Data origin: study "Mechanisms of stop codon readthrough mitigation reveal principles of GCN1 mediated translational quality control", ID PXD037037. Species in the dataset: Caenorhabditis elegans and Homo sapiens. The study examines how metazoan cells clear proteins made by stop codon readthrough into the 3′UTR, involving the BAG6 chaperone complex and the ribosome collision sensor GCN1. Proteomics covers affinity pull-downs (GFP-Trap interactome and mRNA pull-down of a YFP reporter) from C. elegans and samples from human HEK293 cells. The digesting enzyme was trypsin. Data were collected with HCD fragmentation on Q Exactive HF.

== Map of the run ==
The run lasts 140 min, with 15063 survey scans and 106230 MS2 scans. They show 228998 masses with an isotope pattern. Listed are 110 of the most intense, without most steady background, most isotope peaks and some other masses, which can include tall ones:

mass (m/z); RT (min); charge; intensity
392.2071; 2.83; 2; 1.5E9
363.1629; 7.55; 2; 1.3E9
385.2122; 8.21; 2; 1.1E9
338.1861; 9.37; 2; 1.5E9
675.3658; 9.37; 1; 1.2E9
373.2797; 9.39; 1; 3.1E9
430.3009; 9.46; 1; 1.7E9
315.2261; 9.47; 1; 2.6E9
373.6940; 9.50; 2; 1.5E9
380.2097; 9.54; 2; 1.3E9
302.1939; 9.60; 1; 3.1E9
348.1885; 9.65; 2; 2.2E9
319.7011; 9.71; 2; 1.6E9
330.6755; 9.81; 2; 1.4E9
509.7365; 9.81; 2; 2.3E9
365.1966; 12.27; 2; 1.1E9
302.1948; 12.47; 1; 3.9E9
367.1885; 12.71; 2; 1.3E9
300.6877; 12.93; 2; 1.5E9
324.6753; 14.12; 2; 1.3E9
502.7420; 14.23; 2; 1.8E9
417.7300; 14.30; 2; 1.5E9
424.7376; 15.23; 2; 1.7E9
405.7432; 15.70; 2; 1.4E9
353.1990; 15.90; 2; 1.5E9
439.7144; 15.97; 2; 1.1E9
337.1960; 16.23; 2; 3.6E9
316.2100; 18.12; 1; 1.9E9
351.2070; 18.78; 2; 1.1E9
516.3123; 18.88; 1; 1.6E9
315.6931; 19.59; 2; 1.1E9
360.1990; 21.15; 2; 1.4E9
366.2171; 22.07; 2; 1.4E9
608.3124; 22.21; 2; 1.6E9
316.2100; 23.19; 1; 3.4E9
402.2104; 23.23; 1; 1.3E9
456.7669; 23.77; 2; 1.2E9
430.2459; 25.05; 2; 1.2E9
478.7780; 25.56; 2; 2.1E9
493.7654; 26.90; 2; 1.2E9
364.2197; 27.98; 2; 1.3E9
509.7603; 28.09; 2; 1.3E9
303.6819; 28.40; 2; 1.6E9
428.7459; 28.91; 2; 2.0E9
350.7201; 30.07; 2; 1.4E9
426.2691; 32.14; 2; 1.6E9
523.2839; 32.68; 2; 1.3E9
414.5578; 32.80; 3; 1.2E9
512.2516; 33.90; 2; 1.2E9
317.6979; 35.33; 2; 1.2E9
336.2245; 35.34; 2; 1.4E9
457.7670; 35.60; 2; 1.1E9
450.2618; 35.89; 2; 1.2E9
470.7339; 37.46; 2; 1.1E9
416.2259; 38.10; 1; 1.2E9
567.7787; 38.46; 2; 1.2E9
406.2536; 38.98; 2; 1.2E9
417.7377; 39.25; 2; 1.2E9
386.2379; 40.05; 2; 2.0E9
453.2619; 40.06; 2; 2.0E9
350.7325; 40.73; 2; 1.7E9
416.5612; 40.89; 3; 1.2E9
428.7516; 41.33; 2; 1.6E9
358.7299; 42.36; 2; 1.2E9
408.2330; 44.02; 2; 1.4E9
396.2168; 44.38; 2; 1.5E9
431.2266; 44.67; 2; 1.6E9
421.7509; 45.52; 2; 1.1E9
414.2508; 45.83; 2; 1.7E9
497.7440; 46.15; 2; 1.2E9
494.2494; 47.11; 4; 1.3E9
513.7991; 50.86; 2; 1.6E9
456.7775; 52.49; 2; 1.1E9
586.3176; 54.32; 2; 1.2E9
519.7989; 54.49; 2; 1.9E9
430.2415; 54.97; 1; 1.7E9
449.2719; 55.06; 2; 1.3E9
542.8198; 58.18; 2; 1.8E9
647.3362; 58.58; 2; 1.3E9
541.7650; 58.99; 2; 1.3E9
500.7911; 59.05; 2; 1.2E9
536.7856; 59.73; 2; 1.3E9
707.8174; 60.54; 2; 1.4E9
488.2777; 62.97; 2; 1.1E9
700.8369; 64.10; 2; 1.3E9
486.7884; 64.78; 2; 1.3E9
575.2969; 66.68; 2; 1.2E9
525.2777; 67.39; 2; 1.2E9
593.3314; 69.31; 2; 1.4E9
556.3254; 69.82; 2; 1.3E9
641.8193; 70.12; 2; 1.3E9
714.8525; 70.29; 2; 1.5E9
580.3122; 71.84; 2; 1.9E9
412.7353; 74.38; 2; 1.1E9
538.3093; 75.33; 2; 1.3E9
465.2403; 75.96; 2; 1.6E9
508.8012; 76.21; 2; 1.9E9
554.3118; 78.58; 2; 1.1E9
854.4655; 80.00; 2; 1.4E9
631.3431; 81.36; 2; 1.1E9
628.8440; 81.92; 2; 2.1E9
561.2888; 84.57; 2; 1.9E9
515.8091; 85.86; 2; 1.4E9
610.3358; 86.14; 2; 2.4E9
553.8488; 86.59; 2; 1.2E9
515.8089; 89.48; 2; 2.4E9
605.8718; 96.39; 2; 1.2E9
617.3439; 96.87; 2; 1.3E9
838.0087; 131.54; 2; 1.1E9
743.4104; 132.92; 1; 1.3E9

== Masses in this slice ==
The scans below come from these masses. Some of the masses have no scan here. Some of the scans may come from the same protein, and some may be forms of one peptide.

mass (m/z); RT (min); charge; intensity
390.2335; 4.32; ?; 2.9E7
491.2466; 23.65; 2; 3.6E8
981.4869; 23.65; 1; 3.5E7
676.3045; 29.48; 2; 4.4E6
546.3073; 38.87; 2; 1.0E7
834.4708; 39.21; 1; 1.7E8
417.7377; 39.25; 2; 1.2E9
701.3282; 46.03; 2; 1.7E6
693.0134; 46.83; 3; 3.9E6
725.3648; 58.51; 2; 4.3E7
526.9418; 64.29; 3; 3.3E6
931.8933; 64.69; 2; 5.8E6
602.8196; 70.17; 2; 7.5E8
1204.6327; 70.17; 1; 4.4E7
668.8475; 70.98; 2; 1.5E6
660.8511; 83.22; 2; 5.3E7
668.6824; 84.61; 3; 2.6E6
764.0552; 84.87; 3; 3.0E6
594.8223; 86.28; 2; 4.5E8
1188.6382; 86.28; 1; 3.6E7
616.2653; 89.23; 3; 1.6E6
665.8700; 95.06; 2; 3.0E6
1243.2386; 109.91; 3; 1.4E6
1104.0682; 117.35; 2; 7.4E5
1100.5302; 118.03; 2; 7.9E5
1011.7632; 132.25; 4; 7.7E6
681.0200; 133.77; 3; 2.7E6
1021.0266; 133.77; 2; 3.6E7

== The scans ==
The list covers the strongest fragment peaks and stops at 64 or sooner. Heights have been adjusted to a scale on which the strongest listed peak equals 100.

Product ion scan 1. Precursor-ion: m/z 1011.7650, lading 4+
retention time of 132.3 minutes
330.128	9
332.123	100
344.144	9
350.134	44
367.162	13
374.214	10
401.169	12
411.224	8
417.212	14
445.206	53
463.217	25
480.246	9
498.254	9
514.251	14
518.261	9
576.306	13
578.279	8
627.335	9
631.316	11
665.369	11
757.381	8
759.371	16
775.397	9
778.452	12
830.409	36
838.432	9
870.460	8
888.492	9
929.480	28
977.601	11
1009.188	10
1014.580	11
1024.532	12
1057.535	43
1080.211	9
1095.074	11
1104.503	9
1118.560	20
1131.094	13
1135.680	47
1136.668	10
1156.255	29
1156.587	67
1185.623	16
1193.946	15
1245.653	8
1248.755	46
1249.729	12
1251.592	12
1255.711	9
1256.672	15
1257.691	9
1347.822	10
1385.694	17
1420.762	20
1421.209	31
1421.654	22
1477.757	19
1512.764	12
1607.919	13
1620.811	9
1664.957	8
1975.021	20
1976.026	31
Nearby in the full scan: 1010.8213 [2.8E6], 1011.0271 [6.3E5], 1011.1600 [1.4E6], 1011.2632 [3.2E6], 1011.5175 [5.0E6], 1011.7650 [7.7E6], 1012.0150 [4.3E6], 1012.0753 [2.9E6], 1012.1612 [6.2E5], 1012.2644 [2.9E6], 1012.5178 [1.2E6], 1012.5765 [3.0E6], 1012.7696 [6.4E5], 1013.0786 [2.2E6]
Peptide: DFSLILDDVAITELSFSREYTAAVEAKQVAQQEAQR isolated at M+2 (90%)
Protein: Prohibitin-2 (PHB2, Q99623, Homo sapiens)
Assignments: {"374.214": "y3", "631.316": "y5", "759.371": "y6", "830.409": "y7", "929.480": "y8", "1057.535": "y9", "1185.623": "y10", "1256.672": "y11", "1385.694": "y12", "1512.764": "y27 2+", "1080.211": "y29 3+", "1118.560": "y30 3+", "1156.255": "y31 3+", "1193.946": "y32 3+", "350.134": "b3", "463.217": "b4", "576.306": "b5", "332.123": "b3-H2O", "445.206": "b4-H2O", "330.128": "internal-DDV", "344.144": "internal-LDD", "401.169": "internal-DDVA", "1156.587": "y31 3+ isotope"}

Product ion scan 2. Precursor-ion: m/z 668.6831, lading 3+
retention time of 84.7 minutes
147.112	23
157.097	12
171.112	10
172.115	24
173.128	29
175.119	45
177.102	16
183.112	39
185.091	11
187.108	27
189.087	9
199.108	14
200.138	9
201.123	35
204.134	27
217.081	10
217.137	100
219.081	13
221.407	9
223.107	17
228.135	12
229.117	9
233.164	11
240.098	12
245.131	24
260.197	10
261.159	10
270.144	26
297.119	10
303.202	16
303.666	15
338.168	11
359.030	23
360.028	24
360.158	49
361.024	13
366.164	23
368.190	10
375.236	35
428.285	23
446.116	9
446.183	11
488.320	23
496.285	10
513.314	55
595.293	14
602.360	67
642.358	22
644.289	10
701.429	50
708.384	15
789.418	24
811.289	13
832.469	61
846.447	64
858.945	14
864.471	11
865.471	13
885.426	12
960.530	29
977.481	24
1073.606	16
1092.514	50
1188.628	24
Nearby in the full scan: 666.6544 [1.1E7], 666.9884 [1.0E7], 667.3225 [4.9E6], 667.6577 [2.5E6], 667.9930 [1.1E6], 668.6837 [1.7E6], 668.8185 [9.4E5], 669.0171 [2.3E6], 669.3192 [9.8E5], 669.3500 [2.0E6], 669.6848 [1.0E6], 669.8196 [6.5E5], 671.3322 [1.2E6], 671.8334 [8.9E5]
Peptide: ISSPTGSK(cm)DLQMVNISLR (70%); something else (30%)
Protein: Prohibitin-2 (PHB2, Q99623, Homo sapiens), if the peptide is right
Assignments: {"175.119": "y1", "375.236": "y3", "488.320": "y4", "602.360": "y5", "701.429": "y6", "832.469": "y7", "960.530": "y8", "1073.606": "y9", "1188.628": "y10", "858.945": "y15 2+", "201.123": "b2", "183.112": "b2-H2O", "270.144": "b3-H2O", "173.128": "a2", "644.289": "internal-PTGSK(cm)D"}

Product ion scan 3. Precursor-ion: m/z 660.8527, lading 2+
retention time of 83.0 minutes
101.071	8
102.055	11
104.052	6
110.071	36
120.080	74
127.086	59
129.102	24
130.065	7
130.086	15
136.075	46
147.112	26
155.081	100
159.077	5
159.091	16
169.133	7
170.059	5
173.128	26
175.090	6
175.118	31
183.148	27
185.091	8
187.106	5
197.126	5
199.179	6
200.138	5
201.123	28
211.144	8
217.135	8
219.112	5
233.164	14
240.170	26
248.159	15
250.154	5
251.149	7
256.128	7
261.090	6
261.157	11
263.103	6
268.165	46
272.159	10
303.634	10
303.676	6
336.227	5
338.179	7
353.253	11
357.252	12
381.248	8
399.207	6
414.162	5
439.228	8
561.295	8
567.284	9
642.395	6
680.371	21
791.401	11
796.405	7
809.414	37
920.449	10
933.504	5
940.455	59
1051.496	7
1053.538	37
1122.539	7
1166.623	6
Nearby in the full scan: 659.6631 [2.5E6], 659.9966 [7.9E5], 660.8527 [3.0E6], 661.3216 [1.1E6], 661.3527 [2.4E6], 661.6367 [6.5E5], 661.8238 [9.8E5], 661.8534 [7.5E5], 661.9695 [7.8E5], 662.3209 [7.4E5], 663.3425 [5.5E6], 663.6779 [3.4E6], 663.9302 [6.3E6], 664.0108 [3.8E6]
Peptide: GPILMELQTYR (99%)
Protein: Pyruvate dehydrogenase E1 component subunit alpha, somatic form, mitochondrial (PDHA1, P08559, Homo sapiens) (or a close relative)
Assignments: {"175.118": "y1", "338.179": "y2", "439.228": "y3", "567.284": "y4", "680.371": "y5", "809.414": "y6", "940.455": "y7", "1053.538": "y8", "1166.623": "y9", "155.081": "b2", "268.165": "b3", "381.248": "b4", "791.401": "y6-H2O", "250.154": "b3-H2O", "127.086": "a2", "240.170": "a3", "353.253": "a4", "183.148": "internal-PI-CO", "211.144": "internal-PI", "261.090": "internal-ME", "101.071": "Imm-Q", "102.055": "Imm-E", "104.052": "Imm-M", "136.075": "Imm-Y"}

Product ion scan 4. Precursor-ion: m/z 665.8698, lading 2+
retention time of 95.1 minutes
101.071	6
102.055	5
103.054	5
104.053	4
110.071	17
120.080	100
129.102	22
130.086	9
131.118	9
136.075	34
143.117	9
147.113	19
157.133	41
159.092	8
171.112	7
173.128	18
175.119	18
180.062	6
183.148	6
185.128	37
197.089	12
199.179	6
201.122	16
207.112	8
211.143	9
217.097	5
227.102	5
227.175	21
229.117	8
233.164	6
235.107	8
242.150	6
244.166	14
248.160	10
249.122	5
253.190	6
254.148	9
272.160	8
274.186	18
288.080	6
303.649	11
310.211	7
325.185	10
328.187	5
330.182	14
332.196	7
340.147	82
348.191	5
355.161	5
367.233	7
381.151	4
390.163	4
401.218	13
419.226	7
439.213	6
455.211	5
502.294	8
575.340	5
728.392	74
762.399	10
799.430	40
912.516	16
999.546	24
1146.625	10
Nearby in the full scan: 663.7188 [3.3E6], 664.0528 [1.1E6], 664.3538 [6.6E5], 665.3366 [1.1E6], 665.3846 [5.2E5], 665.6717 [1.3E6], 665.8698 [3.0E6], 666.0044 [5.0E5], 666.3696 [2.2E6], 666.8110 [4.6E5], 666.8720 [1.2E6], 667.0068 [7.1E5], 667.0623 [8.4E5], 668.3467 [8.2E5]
Peptide: ALFSLAPEVEVR (99%)
Protein: GTP-binding protein 8 (GTPBP8, Q8N3Z3, Homo sapiens)
Assignments: {"175.119": "y1", "274.186": "y2", "502.294": "y4", "728.392": "y6", "799.430": "y7", "912.516": "y8", "999.546": "y9", "1146.625": "y10", "185.128": "b2", "332.196": "b3", "419.226": "b4", "401.218": "b4-H2O", "157.133": "a2", "173.128": "internal-SL-CO", "201.122": "internal-SL", "207.112": "internal-FS-CO", "217.097": "internal-FS-H2O", "227.102": "internal-PE", "229.117": "internal-EV", "235.107": "internal-FS", "254.148": "internal-SLA-H2O", "272.160": "internal-SLA", "328.187": "internal-VEV", "330.182": "internal-LFS-H2O", "348.191": "internal-LFS", "455.211": "internal-PEVE", "102.055": "Imm-E", "120.080": "Imm-F"}

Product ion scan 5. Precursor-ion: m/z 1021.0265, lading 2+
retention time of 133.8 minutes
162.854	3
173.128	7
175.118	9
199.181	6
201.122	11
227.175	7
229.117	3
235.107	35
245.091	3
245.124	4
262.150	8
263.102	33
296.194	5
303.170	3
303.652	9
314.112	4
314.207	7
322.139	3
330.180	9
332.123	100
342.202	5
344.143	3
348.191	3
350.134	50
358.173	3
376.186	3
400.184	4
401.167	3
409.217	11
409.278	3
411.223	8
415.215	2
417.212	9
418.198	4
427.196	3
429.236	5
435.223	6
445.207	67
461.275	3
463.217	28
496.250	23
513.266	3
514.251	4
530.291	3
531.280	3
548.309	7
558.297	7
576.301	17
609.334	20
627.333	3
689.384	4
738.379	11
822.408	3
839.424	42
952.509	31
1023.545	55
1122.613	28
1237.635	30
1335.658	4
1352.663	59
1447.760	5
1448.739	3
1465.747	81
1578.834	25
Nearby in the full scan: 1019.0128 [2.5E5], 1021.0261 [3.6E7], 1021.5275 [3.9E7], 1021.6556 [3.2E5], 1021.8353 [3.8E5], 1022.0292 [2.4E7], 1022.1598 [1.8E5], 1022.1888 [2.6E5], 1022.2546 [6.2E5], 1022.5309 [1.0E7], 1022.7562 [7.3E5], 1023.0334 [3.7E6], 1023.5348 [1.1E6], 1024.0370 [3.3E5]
Peptide: DFSLILDDVAITELSFSR (99%)
Protein: Prohibitin-2 (PHB2, Q99623, Homo sapiens)
Assignments: {"175.118": "y1", "262.150": "y2", "409.217": "y3", "496.250": "y4", "609.334": "y5", "738.379": "y6", "839.424": "y7", "952.509": "y8", "1023.545": "y9", "1122.613": "y10", "1237.635": "y11", "1352.663": "y12", "1465.747": "y13", "1578.834": "y14", "263.102": "b2", "350.134": "b3", "463.217": "b4", "576.301": "b5", "689.384": "b6", "245.124": "y2-NH3", "245.091": "b2-H2O", "332.123": "b3-H2O", "445.207": "b4-H2O", "235.107": "a2", "322.139": "a3", "435.223": "a4", "548.309": "a5", "173.128": "internal-SL-CO", "199.181": "internal-LI-CO", "201.122": "internal-SL", "227.175": "internal-LI", "229.117": "internal-LD", "296.194": "internal-SLI-H2O", "314.207": "internal-SLI", "330.180": "internal-FSL-H2O", "342.202": "internal-ILD", "344.143": "internal-LDD", "348.191": "internal-FSL", "401.167": "internal-DDVA", "415.215": "internal-AITE", "461.275": "internal-FSLI"}

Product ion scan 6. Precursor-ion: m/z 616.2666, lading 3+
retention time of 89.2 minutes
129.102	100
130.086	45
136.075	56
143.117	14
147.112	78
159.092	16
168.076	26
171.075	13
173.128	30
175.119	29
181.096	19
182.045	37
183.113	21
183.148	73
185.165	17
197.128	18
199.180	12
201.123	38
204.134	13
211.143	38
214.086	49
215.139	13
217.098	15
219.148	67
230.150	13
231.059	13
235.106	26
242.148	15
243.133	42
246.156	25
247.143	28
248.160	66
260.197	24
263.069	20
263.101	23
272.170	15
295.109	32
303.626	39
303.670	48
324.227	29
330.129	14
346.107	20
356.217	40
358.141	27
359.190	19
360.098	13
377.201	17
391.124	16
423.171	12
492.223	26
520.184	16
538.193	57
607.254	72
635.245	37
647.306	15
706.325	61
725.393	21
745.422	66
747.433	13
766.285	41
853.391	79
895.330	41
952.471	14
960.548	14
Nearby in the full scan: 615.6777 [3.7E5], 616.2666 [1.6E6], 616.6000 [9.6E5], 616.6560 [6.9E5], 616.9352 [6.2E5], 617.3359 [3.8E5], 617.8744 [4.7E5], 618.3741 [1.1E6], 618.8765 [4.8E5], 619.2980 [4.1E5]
Peptide: FM(ox)QDPMEVFVDDETK (99%)
Protein: ATP-dependent RNA helicase DDX39A (DDX39A, O00148, Homo sapiens)
Assignments: {"147.112": "y1", "248.160": "y2", "377.201": "y3", "492.223": "y4", "607.254": "y5", "706.325": "y6", "853.391": "y7", "952.471": "y8", "295.109": "b2", "423.171": "b3", "538.193": "b4", "635.245": "b5", "766.285": "b6", "895.330": "b7", "129.102": "y1-H2O", "130.086": "y1-NH3", "230.150": "y2-H2O", "359.190": "y3-H2O", "520.184": "b4-H2O", "330.129": "internal-VDD", "358.141": "internal-PME", "391.124": "internal-M(ox)QD"}

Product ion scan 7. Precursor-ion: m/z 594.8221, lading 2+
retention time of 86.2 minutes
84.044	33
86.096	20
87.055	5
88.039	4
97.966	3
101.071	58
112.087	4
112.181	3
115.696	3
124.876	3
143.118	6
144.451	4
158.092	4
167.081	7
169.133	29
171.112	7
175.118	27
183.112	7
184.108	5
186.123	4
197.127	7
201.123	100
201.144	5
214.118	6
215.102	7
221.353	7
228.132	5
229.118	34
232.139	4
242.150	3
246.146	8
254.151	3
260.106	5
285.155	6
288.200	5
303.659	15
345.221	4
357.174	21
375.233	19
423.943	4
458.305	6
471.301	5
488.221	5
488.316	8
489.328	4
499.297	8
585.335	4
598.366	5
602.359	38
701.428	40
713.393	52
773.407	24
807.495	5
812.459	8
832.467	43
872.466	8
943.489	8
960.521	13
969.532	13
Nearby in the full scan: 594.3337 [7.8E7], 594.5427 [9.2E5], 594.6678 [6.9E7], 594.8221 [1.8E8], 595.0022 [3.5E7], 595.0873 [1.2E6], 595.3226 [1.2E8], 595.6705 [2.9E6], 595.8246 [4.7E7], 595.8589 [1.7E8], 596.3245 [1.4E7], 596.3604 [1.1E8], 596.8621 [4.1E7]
Peptide: DLQMVNISLR (99%)
Protein: Prohibitin-2 (PHB2, Q99623, Homo sapiens)
Assignments: {"175.118": "y1", "288.200": "y2", "375.233": "y3", "488.316": "y4", "602.359": "y5", "701.428": "y6", "832.467": "y7", "960.521": "y8", "229.118": "b2", "357.174": "b3", "488.221": "b4", "158.092": "y1-NH3", "585.335": "y5-NH3", "943.489": "y8-NH3", "88.039": "a1", "201.123": "a2", "186.123": "internal-VN-CO", "214.118": "internal-VN", "228.132": "internal-NI", "242.150": "internal-LQ", "260.106": "internal-QM", "84.044": "Imm-Q-NH3", "86.096": "Imm-L/I", "87.055": "Imm-N", "101.071": "Imm-Q", "112.087": "Imm-R-NH3"}
Probable second peptide in the scan: RTGAIVDVPVGEELLGR (3+, m/z 594.33): y2 232.139, y3 345.221, y4 458.305, b5 499.297, b6 598.366, b7 713.393, y7 773.407, b8 812.459, y9 969.532

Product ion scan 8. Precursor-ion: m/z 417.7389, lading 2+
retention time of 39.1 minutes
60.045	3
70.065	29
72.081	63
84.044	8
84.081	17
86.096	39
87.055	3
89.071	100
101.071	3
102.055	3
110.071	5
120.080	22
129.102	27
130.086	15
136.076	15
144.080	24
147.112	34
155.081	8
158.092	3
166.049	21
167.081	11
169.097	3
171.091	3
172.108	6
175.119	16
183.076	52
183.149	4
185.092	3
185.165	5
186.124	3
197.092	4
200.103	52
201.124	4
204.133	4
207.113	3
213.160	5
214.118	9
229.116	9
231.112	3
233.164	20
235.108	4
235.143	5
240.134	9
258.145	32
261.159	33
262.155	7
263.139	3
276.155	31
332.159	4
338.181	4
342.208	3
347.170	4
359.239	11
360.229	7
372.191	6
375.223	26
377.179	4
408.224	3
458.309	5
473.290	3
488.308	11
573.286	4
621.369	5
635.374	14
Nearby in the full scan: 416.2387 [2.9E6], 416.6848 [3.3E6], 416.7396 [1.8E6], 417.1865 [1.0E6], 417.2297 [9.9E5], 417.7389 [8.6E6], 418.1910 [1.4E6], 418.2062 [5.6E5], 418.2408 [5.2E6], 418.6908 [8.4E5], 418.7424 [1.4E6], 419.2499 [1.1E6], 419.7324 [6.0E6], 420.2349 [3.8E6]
Peptide: AQFLVEK (98%)
Protein: Prohibitin-2 (PHB2, Q99623, Homo sapiens)
Assignments: {"147.112": "y1", "276.155": "y2", "375.223": "y3", "488.308": "y4", "635.374": "y5", "200.103": "b2", "347.170": "b3", "129.102": "y1-H2O", "130.086": "y1-NH3", "258.145": "y2-H2O", "183.076": "b2-NH3", "172.108": "a2", "185.165": "internal-LV-CO", "201.124": "internal-VE-CO", "213.160": "internal-LV", "229.116": "internal-VE", "233.164": "internal-FL-CO", "261.159": "internal-FL", "360.229": "internal-FLV", "72.081": "Imm-V", "84.044": "Imm-E-H2O", "84.081": "Imm-K-NH3", "86.096": "Imm-L/I", "101.071": "Imm-Q", "102.055": "Imm-E", "120.080": "Imm-F"}

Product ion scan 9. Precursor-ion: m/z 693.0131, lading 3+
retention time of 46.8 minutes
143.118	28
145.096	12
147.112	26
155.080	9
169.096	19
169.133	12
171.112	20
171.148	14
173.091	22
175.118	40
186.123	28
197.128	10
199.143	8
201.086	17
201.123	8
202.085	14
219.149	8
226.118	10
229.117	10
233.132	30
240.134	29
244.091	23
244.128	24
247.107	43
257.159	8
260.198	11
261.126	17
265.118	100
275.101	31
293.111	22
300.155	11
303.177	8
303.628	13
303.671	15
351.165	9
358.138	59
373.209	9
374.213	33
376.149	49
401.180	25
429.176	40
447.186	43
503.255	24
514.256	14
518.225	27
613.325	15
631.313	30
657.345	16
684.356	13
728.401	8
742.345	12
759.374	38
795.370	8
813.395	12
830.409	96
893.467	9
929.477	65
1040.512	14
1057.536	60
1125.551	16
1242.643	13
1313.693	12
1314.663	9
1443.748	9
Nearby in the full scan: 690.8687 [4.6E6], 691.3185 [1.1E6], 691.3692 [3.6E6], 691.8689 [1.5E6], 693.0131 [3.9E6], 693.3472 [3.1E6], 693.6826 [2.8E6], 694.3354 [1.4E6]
Peptide: EYTAAVEAK(cam)QVAQQEAQR (90%)
Protein: Prohibitin-2 (PHB2, Q99623, Homo sapiens)
Assignments: {"175.118": "y1", "303.177": "y2", "374.213": "y3", "503.255": "y4", "631.313": "y5", "759.374": "y6", "830.409": "y7", "929.477": "y8", "1057.536": "y9", "1242.643": "y10", "1313.693": "y11", "657.345": "y11 2+", "293.111": "b2", "742.345": "y6-NH3", "1040.512": "y9-NH3", "275.101": "b2-H2O", "376.149": "b3-H2O", "447.186": "b4-H2O", "518.225": "b5-H2O", "265.118": "a2", "143.118": "internal-AV-CO", "145.096": "internal-TA-CO", "155.080": "internal-TA-H2O", "171.112": "internal-AV", "173.091": "internal-TA", "201.086": "internal-EA", "201.123": "internal-VE-CO", "226.118": "internal-TAA-H2O", "229.117": "internal-VE", "244.128": "internal-TAA", "257.159": "internal-AK(cam)", "300.155": "internal-AVE", "514.256": "internal-EAK(cam)Q"}

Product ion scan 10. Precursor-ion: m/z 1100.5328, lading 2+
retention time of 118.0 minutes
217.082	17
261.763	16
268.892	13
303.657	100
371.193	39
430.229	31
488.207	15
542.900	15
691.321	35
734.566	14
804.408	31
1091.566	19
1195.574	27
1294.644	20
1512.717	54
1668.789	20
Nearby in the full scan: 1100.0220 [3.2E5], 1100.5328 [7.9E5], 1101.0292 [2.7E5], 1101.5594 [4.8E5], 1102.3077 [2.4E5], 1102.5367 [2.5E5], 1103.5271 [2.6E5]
Peptide: SESGGLGVSMVEYVLSSSPADK isolated at M+1 (90%)
Protein: Pumilio homolog 2 (PUM2, Q8TB72, Homo sapiens)
Assignments: {"430.229": "y4", "691.321": "y7", "804.408": "y8", "1195.574": "y11", "1294.644": "y12", "1512.717": "y14", "1668.789": "y16", "217.082": "b2"}

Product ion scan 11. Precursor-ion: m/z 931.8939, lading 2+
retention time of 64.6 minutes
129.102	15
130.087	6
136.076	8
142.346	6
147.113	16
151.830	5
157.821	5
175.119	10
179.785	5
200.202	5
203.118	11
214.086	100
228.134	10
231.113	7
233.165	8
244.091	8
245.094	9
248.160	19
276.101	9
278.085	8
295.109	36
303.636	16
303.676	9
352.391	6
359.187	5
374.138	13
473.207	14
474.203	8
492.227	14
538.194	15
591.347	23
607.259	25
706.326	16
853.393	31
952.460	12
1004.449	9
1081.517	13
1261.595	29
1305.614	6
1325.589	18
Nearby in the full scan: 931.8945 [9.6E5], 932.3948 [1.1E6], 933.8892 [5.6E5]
Relative to scan 6, the neutral mass is about 16.00 Da heavier. Recurring here: scan 6's b4, y1, y2, y4, y5, y6, y7 and y8.
Peptide: FM(ox)QDPM(ox)EVFVDDETK (99%)
Protein: ATP-dependent RNA helicase DDX39A (DDX39A, O00148, Homo sapiens)
Assignments: {"147.113": "y1", "248.160": "y2", "492.227": "y4", "607.259": "y5", "706.326": "y6", "853.393": "y7", "952.460": "y8", "1081.517": "y9", "1325.589": "y11", "295.109": "b2", "538.194": "b4", "129.102": "y1-H2O", "130.087": "y1-NH3", "359.187": "y3-H2O", "1261.595": "y11-CH4SO", "231.113": "b2-CH4SO", "374.138": "internal-PM(ox)E", "473.207": "internal-PM(ox)EV"}

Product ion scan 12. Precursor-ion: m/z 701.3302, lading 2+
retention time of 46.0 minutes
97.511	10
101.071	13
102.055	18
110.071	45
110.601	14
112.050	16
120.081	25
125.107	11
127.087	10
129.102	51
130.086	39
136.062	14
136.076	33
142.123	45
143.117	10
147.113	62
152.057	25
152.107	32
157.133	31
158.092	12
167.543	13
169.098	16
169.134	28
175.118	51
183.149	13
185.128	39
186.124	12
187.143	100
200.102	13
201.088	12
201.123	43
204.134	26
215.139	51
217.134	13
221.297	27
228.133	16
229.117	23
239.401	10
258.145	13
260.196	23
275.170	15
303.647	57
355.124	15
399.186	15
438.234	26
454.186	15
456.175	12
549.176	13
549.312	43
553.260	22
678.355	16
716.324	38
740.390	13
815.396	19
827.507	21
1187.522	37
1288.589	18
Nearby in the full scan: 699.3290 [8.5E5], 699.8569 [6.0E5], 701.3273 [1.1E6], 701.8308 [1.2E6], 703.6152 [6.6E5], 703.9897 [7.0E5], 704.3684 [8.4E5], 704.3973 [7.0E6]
Peptide: LTSD(-h2o)STVYDYAGK (60%); LTS(-h2o)DSTVYDYAGK (10%); LTSDS(-h2o)TVYDYAGK (10%); LTSDST(-h2o)VYDYAGK (5%)
These differ only in where the modification sits.
Protein: Cytochrome c oxidase subunit 7A2-like, mitochondrial (COX7A2L, O14548, Homo sapiens)
Assignments, taking the likeliest candidate: {"147.113": "y1", "204.134": "y2", "275.170": "y3", "438.234": "y4", "553.260": "y5", "716.324": "y6", "815.396": "y7", "1187.522": "y11", "215.139": "b2", "399.186": "b4", "129.102": "y1-H2O", "130.086": "y1-NH3", "186.124": "y2-H2O", "258.145": "y3-NH3", "187.143": "a2", "136.076": "Imm-Y"}

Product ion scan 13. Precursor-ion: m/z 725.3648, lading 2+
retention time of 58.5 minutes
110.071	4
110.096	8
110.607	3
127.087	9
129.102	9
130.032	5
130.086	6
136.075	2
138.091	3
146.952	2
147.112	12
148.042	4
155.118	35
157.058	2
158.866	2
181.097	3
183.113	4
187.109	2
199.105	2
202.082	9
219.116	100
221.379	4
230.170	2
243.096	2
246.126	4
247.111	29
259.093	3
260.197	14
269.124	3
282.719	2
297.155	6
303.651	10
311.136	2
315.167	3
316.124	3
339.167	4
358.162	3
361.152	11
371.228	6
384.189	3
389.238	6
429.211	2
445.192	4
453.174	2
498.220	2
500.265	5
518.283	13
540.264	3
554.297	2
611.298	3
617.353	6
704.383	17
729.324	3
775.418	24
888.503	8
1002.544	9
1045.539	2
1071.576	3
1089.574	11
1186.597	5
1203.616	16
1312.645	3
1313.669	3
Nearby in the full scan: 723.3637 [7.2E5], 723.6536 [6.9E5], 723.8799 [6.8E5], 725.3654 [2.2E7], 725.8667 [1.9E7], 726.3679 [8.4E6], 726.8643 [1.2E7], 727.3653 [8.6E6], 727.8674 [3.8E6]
Peptide: M(ox)VNSNLASVEELK (99%)
Protein: Pyruvate dehydrogenase E1 component subunit alpha, somatic form, mitochondrial (PDHA1, P08559, Homo sapiens)
Assignments: {"147.112": "y1", "260.197": "y2", "389.238": "y3", "518.283": "y4", "617.353": "y5", "704.383": "y6", "775.418": "y7", "888.503": "y8", "1002.544": "y9", "1089.574": "y10", "1203.616": "y11", "247.111": "b2", "361.152": "b3", "129.102": "y1-H2O", "130.086": "y1-NH3", "371.228": "y3-H2O", "500.265": "y4-H2O", "1071.576": "y10-H2O", "1186.597": "y11-NH3", "183.113": "b2-CH4SO", "297.155": "b3-CH4SO", "384.189": "b4-CH4SO", "729.324": "b7-NH3", "219.116": "a2", "187.109": "internal-SV", "202.082": "internal-NS", "259.093": "internal-EE", "315.167": "internal-SNL", "316.124": "internal-NSN", "358.162": "internal-VEE", "429.211": "internal-NSNL", "445.192": "internal-SVEE"}

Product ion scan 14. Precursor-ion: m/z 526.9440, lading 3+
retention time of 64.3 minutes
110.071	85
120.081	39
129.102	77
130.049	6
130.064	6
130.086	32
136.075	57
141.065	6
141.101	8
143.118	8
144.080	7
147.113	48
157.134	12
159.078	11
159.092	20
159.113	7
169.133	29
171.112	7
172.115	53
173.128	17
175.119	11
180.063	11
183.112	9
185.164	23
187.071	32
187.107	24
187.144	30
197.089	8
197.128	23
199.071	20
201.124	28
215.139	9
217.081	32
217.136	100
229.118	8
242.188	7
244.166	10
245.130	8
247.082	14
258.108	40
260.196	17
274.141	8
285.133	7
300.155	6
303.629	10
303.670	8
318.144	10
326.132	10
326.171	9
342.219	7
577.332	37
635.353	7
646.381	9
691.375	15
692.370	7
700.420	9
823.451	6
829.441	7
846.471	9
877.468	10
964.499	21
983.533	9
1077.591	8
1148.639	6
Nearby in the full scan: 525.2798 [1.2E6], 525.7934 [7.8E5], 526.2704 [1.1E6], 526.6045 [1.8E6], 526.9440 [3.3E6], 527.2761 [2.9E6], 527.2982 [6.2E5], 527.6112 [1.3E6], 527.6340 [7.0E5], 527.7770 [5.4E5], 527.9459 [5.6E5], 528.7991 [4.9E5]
Peptide: MLGEALSK(cm)NPGYIK (75%); something else (25%)
Protein: Prohibitin-2 (PHB2, Q99623, Homo sapiens), if the peptide is right
Assignments: {"147.113": "y1", "260.196": "y2", "577.332": "y5", "691.375": "y6", "877.468": "y7", "964.499": "y8", "1077.591": "y9", "245.130": "b2", "129.102": "y1-H2O", "130.086": "y1-NH3", "242.188": "y2-H2O", "217.136": "a2", "258.108": "internal-GEA", "300.155": "internal-LGE", "318.144": "internal-PGY", "136.075": "Imm-Y"}

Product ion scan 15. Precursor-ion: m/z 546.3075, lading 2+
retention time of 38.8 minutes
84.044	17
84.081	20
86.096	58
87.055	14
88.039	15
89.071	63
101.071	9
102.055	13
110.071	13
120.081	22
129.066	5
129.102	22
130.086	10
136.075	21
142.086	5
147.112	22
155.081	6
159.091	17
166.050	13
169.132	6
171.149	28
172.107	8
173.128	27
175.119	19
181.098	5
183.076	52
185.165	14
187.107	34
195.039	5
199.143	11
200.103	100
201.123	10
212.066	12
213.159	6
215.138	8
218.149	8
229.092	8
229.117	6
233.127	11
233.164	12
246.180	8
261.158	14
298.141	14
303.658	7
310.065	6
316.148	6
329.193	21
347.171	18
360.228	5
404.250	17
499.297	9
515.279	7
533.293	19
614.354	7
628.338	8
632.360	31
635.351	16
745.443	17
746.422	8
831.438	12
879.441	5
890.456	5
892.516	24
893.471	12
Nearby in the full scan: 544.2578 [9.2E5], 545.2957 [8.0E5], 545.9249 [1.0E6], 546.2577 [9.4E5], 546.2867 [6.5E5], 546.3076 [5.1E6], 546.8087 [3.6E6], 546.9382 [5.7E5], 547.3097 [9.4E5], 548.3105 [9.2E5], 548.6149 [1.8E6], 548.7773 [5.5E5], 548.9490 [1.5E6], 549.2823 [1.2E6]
Against scan 8, this peptide measures about 257.14 Da heavier. The peaks in common include that scan's b2, b3 and y1. Moved by the same mass: that scan's y2 to 533.293 (y4 here), y3 to 632.360 (y5 here), y4 to 745.443 (y6 here), y5 to 892.516 (y7 here).
Peptide: AQFLVEK(cm)AK (75%); something else (25%)
Protein: Prohibitin-2 (PHB2, Q99623, Homo sapiens), if the peptide is right
Assignments: {"147.112": "y1", "218.149": "y2", "404.250": "y3", "533.293": "y4", "632.360": "y5", "745.443": "y6", "892.516": "y7", "200.103": "b2", "347.171": "b3", "129.102": "y1-H2O", "130.086": "y1-NH3", "201.123": "y2-NH3", "515.279": "y4-H2O", "614.354": "y5-H2O", "183.076": "b2-NH3", "172.107": "a2", "185.165": "internal-LV-CO", "213.159": "internal-LV", "229.117": "internal-VE", "233.164": "internal-FL-CO", "261.158": "internal-FL", "298.141": "internal-EK(cm)-H2O", "316.148": "internal-EK(cm)", "360.228": "internal-FLV", "84.044": "Imm-E-H2O", "84.081": "Imm-K-NH3", "86.096": "Imm-L/I", "101.071": "Imm-Q", "102.055": "Imm-E", "120.081": "Imm-F"}

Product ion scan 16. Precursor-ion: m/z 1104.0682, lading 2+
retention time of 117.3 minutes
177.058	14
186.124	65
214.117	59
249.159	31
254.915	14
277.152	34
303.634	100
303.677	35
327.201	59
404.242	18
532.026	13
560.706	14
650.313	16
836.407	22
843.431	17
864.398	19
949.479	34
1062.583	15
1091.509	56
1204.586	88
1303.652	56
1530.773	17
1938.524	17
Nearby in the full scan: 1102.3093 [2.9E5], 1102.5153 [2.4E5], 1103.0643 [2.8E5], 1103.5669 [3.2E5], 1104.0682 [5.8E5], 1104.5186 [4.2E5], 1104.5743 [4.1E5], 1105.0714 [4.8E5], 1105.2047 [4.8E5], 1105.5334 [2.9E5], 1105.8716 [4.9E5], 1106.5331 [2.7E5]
Peptide: IYLTADNLVLNLQD(-h2o)ESFTR (25%); IYLTADNLVLNLQDES(-h2o)FTR (5%); something else (70%)
These differ only in where the modification sits.
Protein: Prohibitin-2 (PHB2, Q99623, Homo sapiens), if the peptide is right
Assignments, taking the likeliest candidate: {"1091.509": "y9", "1204.586": "y10", "1303.652": "y11", "1530.773": "y13", "277.152": "b2", "249.159": "a2", "327.201": "internal-NLV"}

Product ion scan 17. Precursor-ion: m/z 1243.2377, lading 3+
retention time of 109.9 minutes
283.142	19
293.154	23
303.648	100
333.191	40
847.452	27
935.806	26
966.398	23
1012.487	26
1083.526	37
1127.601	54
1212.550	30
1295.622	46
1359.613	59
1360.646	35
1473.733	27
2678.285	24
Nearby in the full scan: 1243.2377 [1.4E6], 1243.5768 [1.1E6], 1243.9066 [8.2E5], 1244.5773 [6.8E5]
Peptide: YNGKDEVC(cam)LTLYGDGAAN(deam)QGQIFEAYNM(ox)AALWK (30%); YNGKDEVC(cam)LTLYGDGAANQGQIFEAYNM(ox)AALWK isolated at M+1 (15%); YNGKDEVC(cam)LTLYGDGAANQ(deam)GQIFEAYNM(ox)AALWK (5%); YNGKDEVC(cam)LTLYGDGAANQGQ(deam)IFEAYNM(ox)AALWK (5%); something else (45%)
The 1 Da shift has two readings: isotope or deamidation.
Protein: Pyruvate dehydrogenase E1 component subunit alpha, somatic form, mitochondrial (PDHA1, P08559, Homo sapiens), if the peptide is right
Assignments, taking the likeliest candidate: {"333.191": "y2", "1012.487": "y8", "1083.526": "y9", "1212.550": "y10", "966.398": "b8"}

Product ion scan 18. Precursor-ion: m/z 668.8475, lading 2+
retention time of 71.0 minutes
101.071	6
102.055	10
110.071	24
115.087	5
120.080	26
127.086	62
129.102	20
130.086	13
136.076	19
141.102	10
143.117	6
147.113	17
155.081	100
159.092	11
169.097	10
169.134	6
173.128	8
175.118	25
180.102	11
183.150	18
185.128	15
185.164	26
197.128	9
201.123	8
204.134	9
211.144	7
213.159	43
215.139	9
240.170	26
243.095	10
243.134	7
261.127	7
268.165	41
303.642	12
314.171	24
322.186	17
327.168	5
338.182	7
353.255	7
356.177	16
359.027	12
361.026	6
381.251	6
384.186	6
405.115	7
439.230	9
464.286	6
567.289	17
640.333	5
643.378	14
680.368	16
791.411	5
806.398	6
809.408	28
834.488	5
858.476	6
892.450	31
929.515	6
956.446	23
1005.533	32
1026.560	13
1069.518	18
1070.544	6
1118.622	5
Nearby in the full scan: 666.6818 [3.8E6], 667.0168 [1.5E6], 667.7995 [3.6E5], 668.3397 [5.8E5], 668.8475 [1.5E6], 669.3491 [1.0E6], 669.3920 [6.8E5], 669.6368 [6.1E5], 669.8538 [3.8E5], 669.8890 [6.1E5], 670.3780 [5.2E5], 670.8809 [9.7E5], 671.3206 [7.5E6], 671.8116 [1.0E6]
Compared with scan 3, the neutral mass is about 15.99 Da heavier. Shared peaks include scan 3's b3, b4, y1, y2, y3, y4, y5 and y6. Shifted by that mass: scan 3's y7 to 956.446, y8 to 1069.518.
Peptide: GPILM(ox)ELQTYR (99%)
Protein: Pyruvate dehydrogenase E1 component subunit alpha, somatic form, mitochondrial (PDHA1, P08559, Homo sapiens) (or a close relative)
Assignments: {"175.118": "y1", "338.182": "y2", "439.230": "y3", "567.289": "y4", "680.368": "y5", "809.408": "y6", "956.446": "y7", "1069.518": "y8", "640.333": "y10 2+", "155.081": "b2", "268.165": "b3", "381.251": "b4", "791.411": "y6-H2O", "892.450": "y7-CH4SO", "1005.533": "y8-CH4SO", "1118.622": "y9-CH4SO", "464.286": "b5-CH4SO", "127.086": "a2", "240.170": "a3", "353.255": "a4", "183.150": "internal-PI-CO", "211.144": "internal-PI", "215.139": "internal-EL-CO", "243.134": "internal-EL", "261.127": "internal-LM(ox)", "101.071": "Imm-Q", "102.055": "Imm-E", "136.076": "Imm-Y"}

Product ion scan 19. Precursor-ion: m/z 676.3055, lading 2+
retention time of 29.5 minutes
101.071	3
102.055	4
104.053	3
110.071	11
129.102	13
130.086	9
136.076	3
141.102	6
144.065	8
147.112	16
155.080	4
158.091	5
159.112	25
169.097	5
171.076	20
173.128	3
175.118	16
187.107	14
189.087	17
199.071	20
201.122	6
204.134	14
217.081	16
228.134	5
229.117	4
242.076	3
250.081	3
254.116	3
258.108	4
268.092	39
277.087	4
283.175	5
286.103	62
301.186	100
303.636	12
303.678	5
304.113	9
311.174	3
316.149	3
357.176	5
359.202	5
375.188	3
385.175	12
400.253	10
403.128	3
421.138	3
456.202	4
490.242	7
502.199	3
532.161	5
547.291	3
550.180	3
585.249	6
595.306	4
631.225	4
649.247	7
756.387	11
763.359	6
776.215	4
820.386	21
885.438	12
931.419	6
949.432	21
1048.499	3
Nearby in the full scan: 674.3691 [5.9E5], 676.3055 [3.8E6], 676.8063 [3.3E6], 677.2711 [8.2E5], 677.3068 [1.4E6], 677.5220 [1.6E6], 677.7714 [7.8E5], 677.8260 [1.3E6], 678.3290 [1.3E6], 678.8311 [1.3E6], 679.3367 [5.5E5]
Peptide: DTSVEGSEM(ox)VPGK (99%)
Protein: Regulator of chromosome condensation (RCC1, P18754, Homo sapiens)
Assignments: {"147.112": "y1", "204.134": "y2", "301.186": "y3", "400.253": "y4", "547.291": "y5", "763.359": "y7", "820.386": "y8", "949.432": "y9", "1048.499": "y10", "217.081": "b2", "304.113": "b3", "129.102": "y1-H2O", "130.086": "y1-NH3", "187.107": "y2-NH3", "283.175": "y3-H2O", "756.387": "y8-CH4SO", "931.419": "y9-H2O", "199.071": "b2-H2O", "286.103": "b3-H2O", "385.175": "b4-H2O", "189.087": "a2", "155.080": "internal-PG", "201.122": "internal-VE-CO", "229.117": "internal-VE", "277.087": "internal-EM(ox)", "316.149": "internal-SVE", "421.138": "internal-GSEM(ox)", "102.055": "Imm-E", "104.053": "Imm-M"}

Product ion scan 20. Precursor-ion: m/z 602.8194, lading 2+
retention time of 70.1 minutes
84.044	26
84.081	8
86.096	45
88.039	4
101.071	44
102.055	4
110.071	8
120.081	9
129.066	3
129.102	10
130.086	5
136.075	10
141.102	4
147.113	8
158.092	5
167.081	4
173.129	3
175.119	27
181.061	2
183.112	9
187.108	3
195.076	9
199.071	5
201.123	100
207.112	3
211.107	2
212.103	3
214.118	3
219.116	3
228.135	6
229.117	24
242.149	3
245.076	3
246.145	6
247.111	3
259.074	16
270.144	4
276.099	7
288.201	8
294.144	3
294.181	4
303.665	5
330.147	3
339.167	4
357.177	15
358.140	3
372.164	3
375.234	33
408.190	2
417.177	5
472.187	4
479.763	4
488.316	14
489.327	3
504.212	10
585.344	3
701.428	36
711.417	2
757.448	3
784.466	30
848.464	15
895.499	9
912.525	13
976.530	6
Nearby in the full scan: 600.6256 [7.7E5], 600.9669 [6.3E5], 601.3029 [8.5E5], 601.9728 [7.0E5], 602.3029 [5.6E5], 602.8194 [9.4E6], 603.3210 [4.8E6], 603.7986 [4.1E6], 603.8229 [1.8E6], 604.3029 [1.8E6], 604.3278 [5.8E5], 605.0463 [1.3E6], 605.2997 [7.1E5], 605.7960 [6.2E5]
Against scan 7, the neutral mass is about 15.99 Da heavier. The peaks in common include scan 7's b2, b3, y1, y2, y3, y4 and y6. Moved by the same mass: scan 7's b4 to 504.212, y7 to 848.464, y8 to 976.530.
Peptide: DLQM(ox)VNISLR (99%)
Protein: Prohibitin-2 (PHB2, Q99623, Homo sapiens)
Assignments: {"175.119": "y1", "288.201": "y2", "375.234": "y3", "488.316": "y4", "701.428": "y6", "848.464": "y7", "976.530": "y8", "229.117": "b2", "357.177": "b3", "504.212": "b4", "158.092": "y1-NH3", "784.466": "y7-CH4SO", "912.525": "y8-CH4SO", "479.763": "y8-H2O 2+", "211.107": "b2-H2O", "339.167": "b3-H2O", "88.039": "a1", "201.123": "a2", "214.118": "internal-VN", "219.116": "internal-M(ox)V-CO", "228.135": "internal-NI", "242.149": "internal-LQ", "247.111": "internal-M(ox)V", "276.099": "internal-QM(ox)", "84.044": "Imm-Q-NH3", "86.096": "Imm-L/I", "101.071": "Imm-Q"}

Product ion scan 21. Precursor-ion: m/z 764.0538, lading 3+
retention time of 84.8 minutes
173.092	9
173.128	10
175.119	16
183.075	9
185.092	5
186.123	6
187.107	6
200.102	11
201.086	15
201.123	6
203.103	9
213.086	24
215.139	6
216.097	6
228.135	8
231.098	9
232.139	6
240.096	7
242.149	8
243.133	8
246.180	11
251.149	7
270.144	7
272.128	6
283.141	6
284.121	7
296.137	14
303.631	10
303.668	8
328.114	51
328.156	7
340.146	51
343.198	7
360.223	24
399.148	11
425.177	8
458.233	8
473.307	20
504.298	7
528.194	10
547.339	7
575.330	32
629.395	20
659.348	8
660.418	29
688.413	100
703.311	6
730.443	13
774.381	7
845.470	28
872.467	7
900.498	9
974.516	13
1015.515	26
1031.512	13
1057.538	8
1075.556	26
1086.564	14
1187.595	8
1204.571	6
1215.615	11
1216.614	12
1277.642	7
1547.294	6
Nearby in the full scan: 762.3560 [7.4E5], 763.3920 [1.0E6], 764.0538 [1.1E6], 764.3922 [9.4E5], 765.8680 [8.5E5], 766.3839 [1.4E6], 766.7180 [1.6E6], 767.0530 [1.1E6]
Peptide: RVTFALPDDAETEDTGVLNVK (99%)
Protein: U3 small nucleolar ribonucleoprotein protein MPP10 (MPHOSPH10, O00566, Homo sapiens)
Assignments: {"246.180": "y2", "360.223": "y3", "473.307": "y4", "629.395": "y6", "730.443": "y7", "845.470": "y8", "974.516": "y9", "1075.556": "y10", "504.298": "b4", "575.330": "b5", "688.413": "b6", "900.498": "b8", "1015.515": "b9", "1086.564": "b10", "1215.615": "b11", "343.198": "y3-NH3", "1057.538": "y10-H2O", "1187.595": "y11-NH3", "660.418": "a6", "173.092": "internal-AE-CO", "173.128": "internal-VT-CO", "183.075": "internal-AE-H2O", "185.092": "internal-PD-CO", "201.086": "internal-AE", "201.123": "internal-VT", "203.103": "internal-ET-CO", "213.086": "internal-PD", "228.135": "internal-LN", "231.098": "internal-ET", "328.114": "internal-PDD", "399.148": "internal-PDDA", "528.194": "internal-PDDAE", "1216.614": "b11 isotope"}

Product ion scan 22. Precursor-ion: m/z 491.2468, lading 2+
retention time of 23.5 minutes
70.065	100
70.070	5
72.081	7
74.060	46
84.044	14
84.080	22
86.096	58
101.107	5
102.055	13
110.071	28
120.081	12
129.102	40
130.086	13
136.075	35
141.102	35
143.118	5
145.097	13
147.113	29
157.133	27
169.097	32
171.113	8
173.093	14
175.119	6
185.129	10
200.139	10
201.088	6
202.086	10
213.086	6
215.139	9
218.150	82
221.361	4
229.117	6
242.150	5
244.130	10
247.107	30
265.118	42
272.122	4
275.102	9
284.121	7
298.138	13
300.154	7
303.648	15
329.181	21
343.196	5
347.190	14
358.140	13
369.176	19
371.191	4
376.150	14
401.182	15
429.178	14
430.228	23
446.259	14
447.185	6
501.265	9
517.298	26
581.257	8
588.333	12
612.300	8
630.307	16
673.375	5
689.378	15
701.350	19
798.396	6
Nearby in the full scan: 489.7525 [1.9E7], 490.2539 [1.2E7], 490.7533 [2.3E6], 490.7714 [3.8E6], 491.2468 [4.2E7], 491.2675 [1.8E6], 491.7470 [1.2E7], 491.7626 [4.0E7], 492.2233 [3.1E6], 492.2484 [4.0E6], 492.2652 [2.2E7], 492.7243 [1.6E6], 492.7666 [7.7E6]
Peptide: EYTAAVEAK (99%)
Protein: Prohibitin-2 (PHB2, Q99623, Homo sapiens)
Assignments: {"147.113": "y1", "218.150": "y2", "347.190": "y3", "446.259": "y4", "517.298": "y5", "588.333": "y6", "689.378": "y7", "129.102": "y1-H2O", "130.086": "y1-NH3", "200.139": "y2-H2O", "329.181": "y3-H2O", "275.102": "b2-H2O", "376.150": "b3-H2O", "447.185": "b4-H2O", "102.055": "a1", "265.118": "a2", "242.150": "internal-AAV", "244.130": "internal-TAA", "300.154": "internal-AVE", "343.196": "internal-TAAV", "371.191": "internal-AAVE", "72.081": "Imm-V", "74.060": "Imm-T", "84.044": "Imm-E-H2O", "84.080": "Imm-K-NH3", "101.107": "Imm-K", "136.075": "Imm-Y"}
Probable second peptide in the scan: IAPAEAPDAK (2+, m/z 491.76): b2 185.129, y4 430.228, y5 501.265, y6 630.307, y8 798.396

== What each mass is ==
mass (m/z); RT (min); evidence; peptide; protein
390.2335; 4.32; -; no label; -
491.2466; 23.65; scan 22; EYTAAVEAK; PHB2
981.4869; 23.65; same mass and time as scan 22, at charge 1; EYTAAVEAK; PHB2
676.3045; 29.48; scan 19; DTSVEGSEM(ox)VPGK; RCC1
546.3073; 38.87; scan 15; AQFLVEK(cm)AK (uncertain); PHB2, if the peptide is right
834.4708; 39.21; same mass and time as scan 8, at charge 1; AQFLVEK; PHB2
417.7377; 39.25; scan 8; AQFLVEK; PHB2
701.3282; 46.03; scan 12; LTSD(-h2o)STVYDYAGK (site uncertain); COX7A2L
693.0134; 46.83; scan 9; EYTAAVEAK(cam)QVAQQEAQR; PHB2
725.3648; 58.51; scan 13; M(ox)VNSNLASVEELK; PDHA1
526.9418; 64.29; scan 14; MLGEALSK(cm)NPGYIK (uncertain); PHB2, if the peptide is right
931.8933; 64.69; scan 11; FM(ox)QDPM(ox)EVFVDDETK; DDX39A
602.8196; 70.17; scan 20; DLQM(ox)VNISLR; PHB2
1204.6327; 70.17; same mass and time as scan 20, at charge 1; DLQM(ox)VNISLR; PHB2
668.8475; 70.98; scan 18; GPILM(ox)ELQTYR; PDHA1 (or a close relative)
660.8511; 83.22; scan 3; GPILMELQTYR; PDHA1 (or a close relative)
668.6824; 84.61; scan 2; ISSPTGSK(cm)DLQMVNISLR (uncertain); PHB2, if the peptide is right
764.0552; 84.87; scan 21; RVTFALPDDAETEDTGVLNVK; MPHOSPH10
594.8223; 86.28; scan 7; DLQMVNISLR; PHB2
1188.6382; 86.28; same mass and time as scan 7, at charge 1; DLQMVNISLR; PHB2
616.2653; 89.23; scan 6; FM(ox)QDPMEVFVDDETK; DDX39A
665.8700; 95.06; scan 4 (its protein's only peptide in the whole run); ALFSLAPEVEVR; GTPBP8 (rests on one peptide)
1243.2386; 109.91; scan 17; YNGKDEVC(cam)LTLYGDGAAN(deam)QGQIFEAYNM(ox)AALWK (only a guess); PDHA1, if the peptide is right
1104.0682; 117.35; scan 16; IYLTADNLVLNLQD(-h2o)ESFTR (only a guess); PHB2, if the peptide is right
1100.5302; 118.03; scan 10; SESGGLGVSMVEYVLSSSPADK isolated at M+1; PUM2
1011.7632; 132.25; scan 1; DFSLILDDVAITELSFSREYTAAVEAKQVAQQEAQR isolated at M+2; PHB2
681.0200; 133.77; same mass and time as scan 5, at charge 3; DFSLILDDVAITELSFSR; PHB2
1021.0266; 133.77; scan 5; DFSLILDDVAITELSFSR; PHB2

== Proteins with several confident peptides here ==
- Scans 1, 5, 7, 8, 9, 20 and 22: 6 peptides of Prohibitin-2 (PHB2, Q99623, Homo sapiens). These scans cover residues 98-107 and 174-216 of its 299 residues. Scans 2, 14, 15 and 16 may belong here too.
- Scans 3, 13 and 18: 2 peptides of Pyruvate dehydrogenase E1 component subunit alpha, somatic form, mitochondrial (PDHA1, P08559, Homo sapiens). These scans cover residues 278-288 and 324-336 of its 390 residues. 1 of the peptides could also come from a close relative. Scan 17 may belong here too.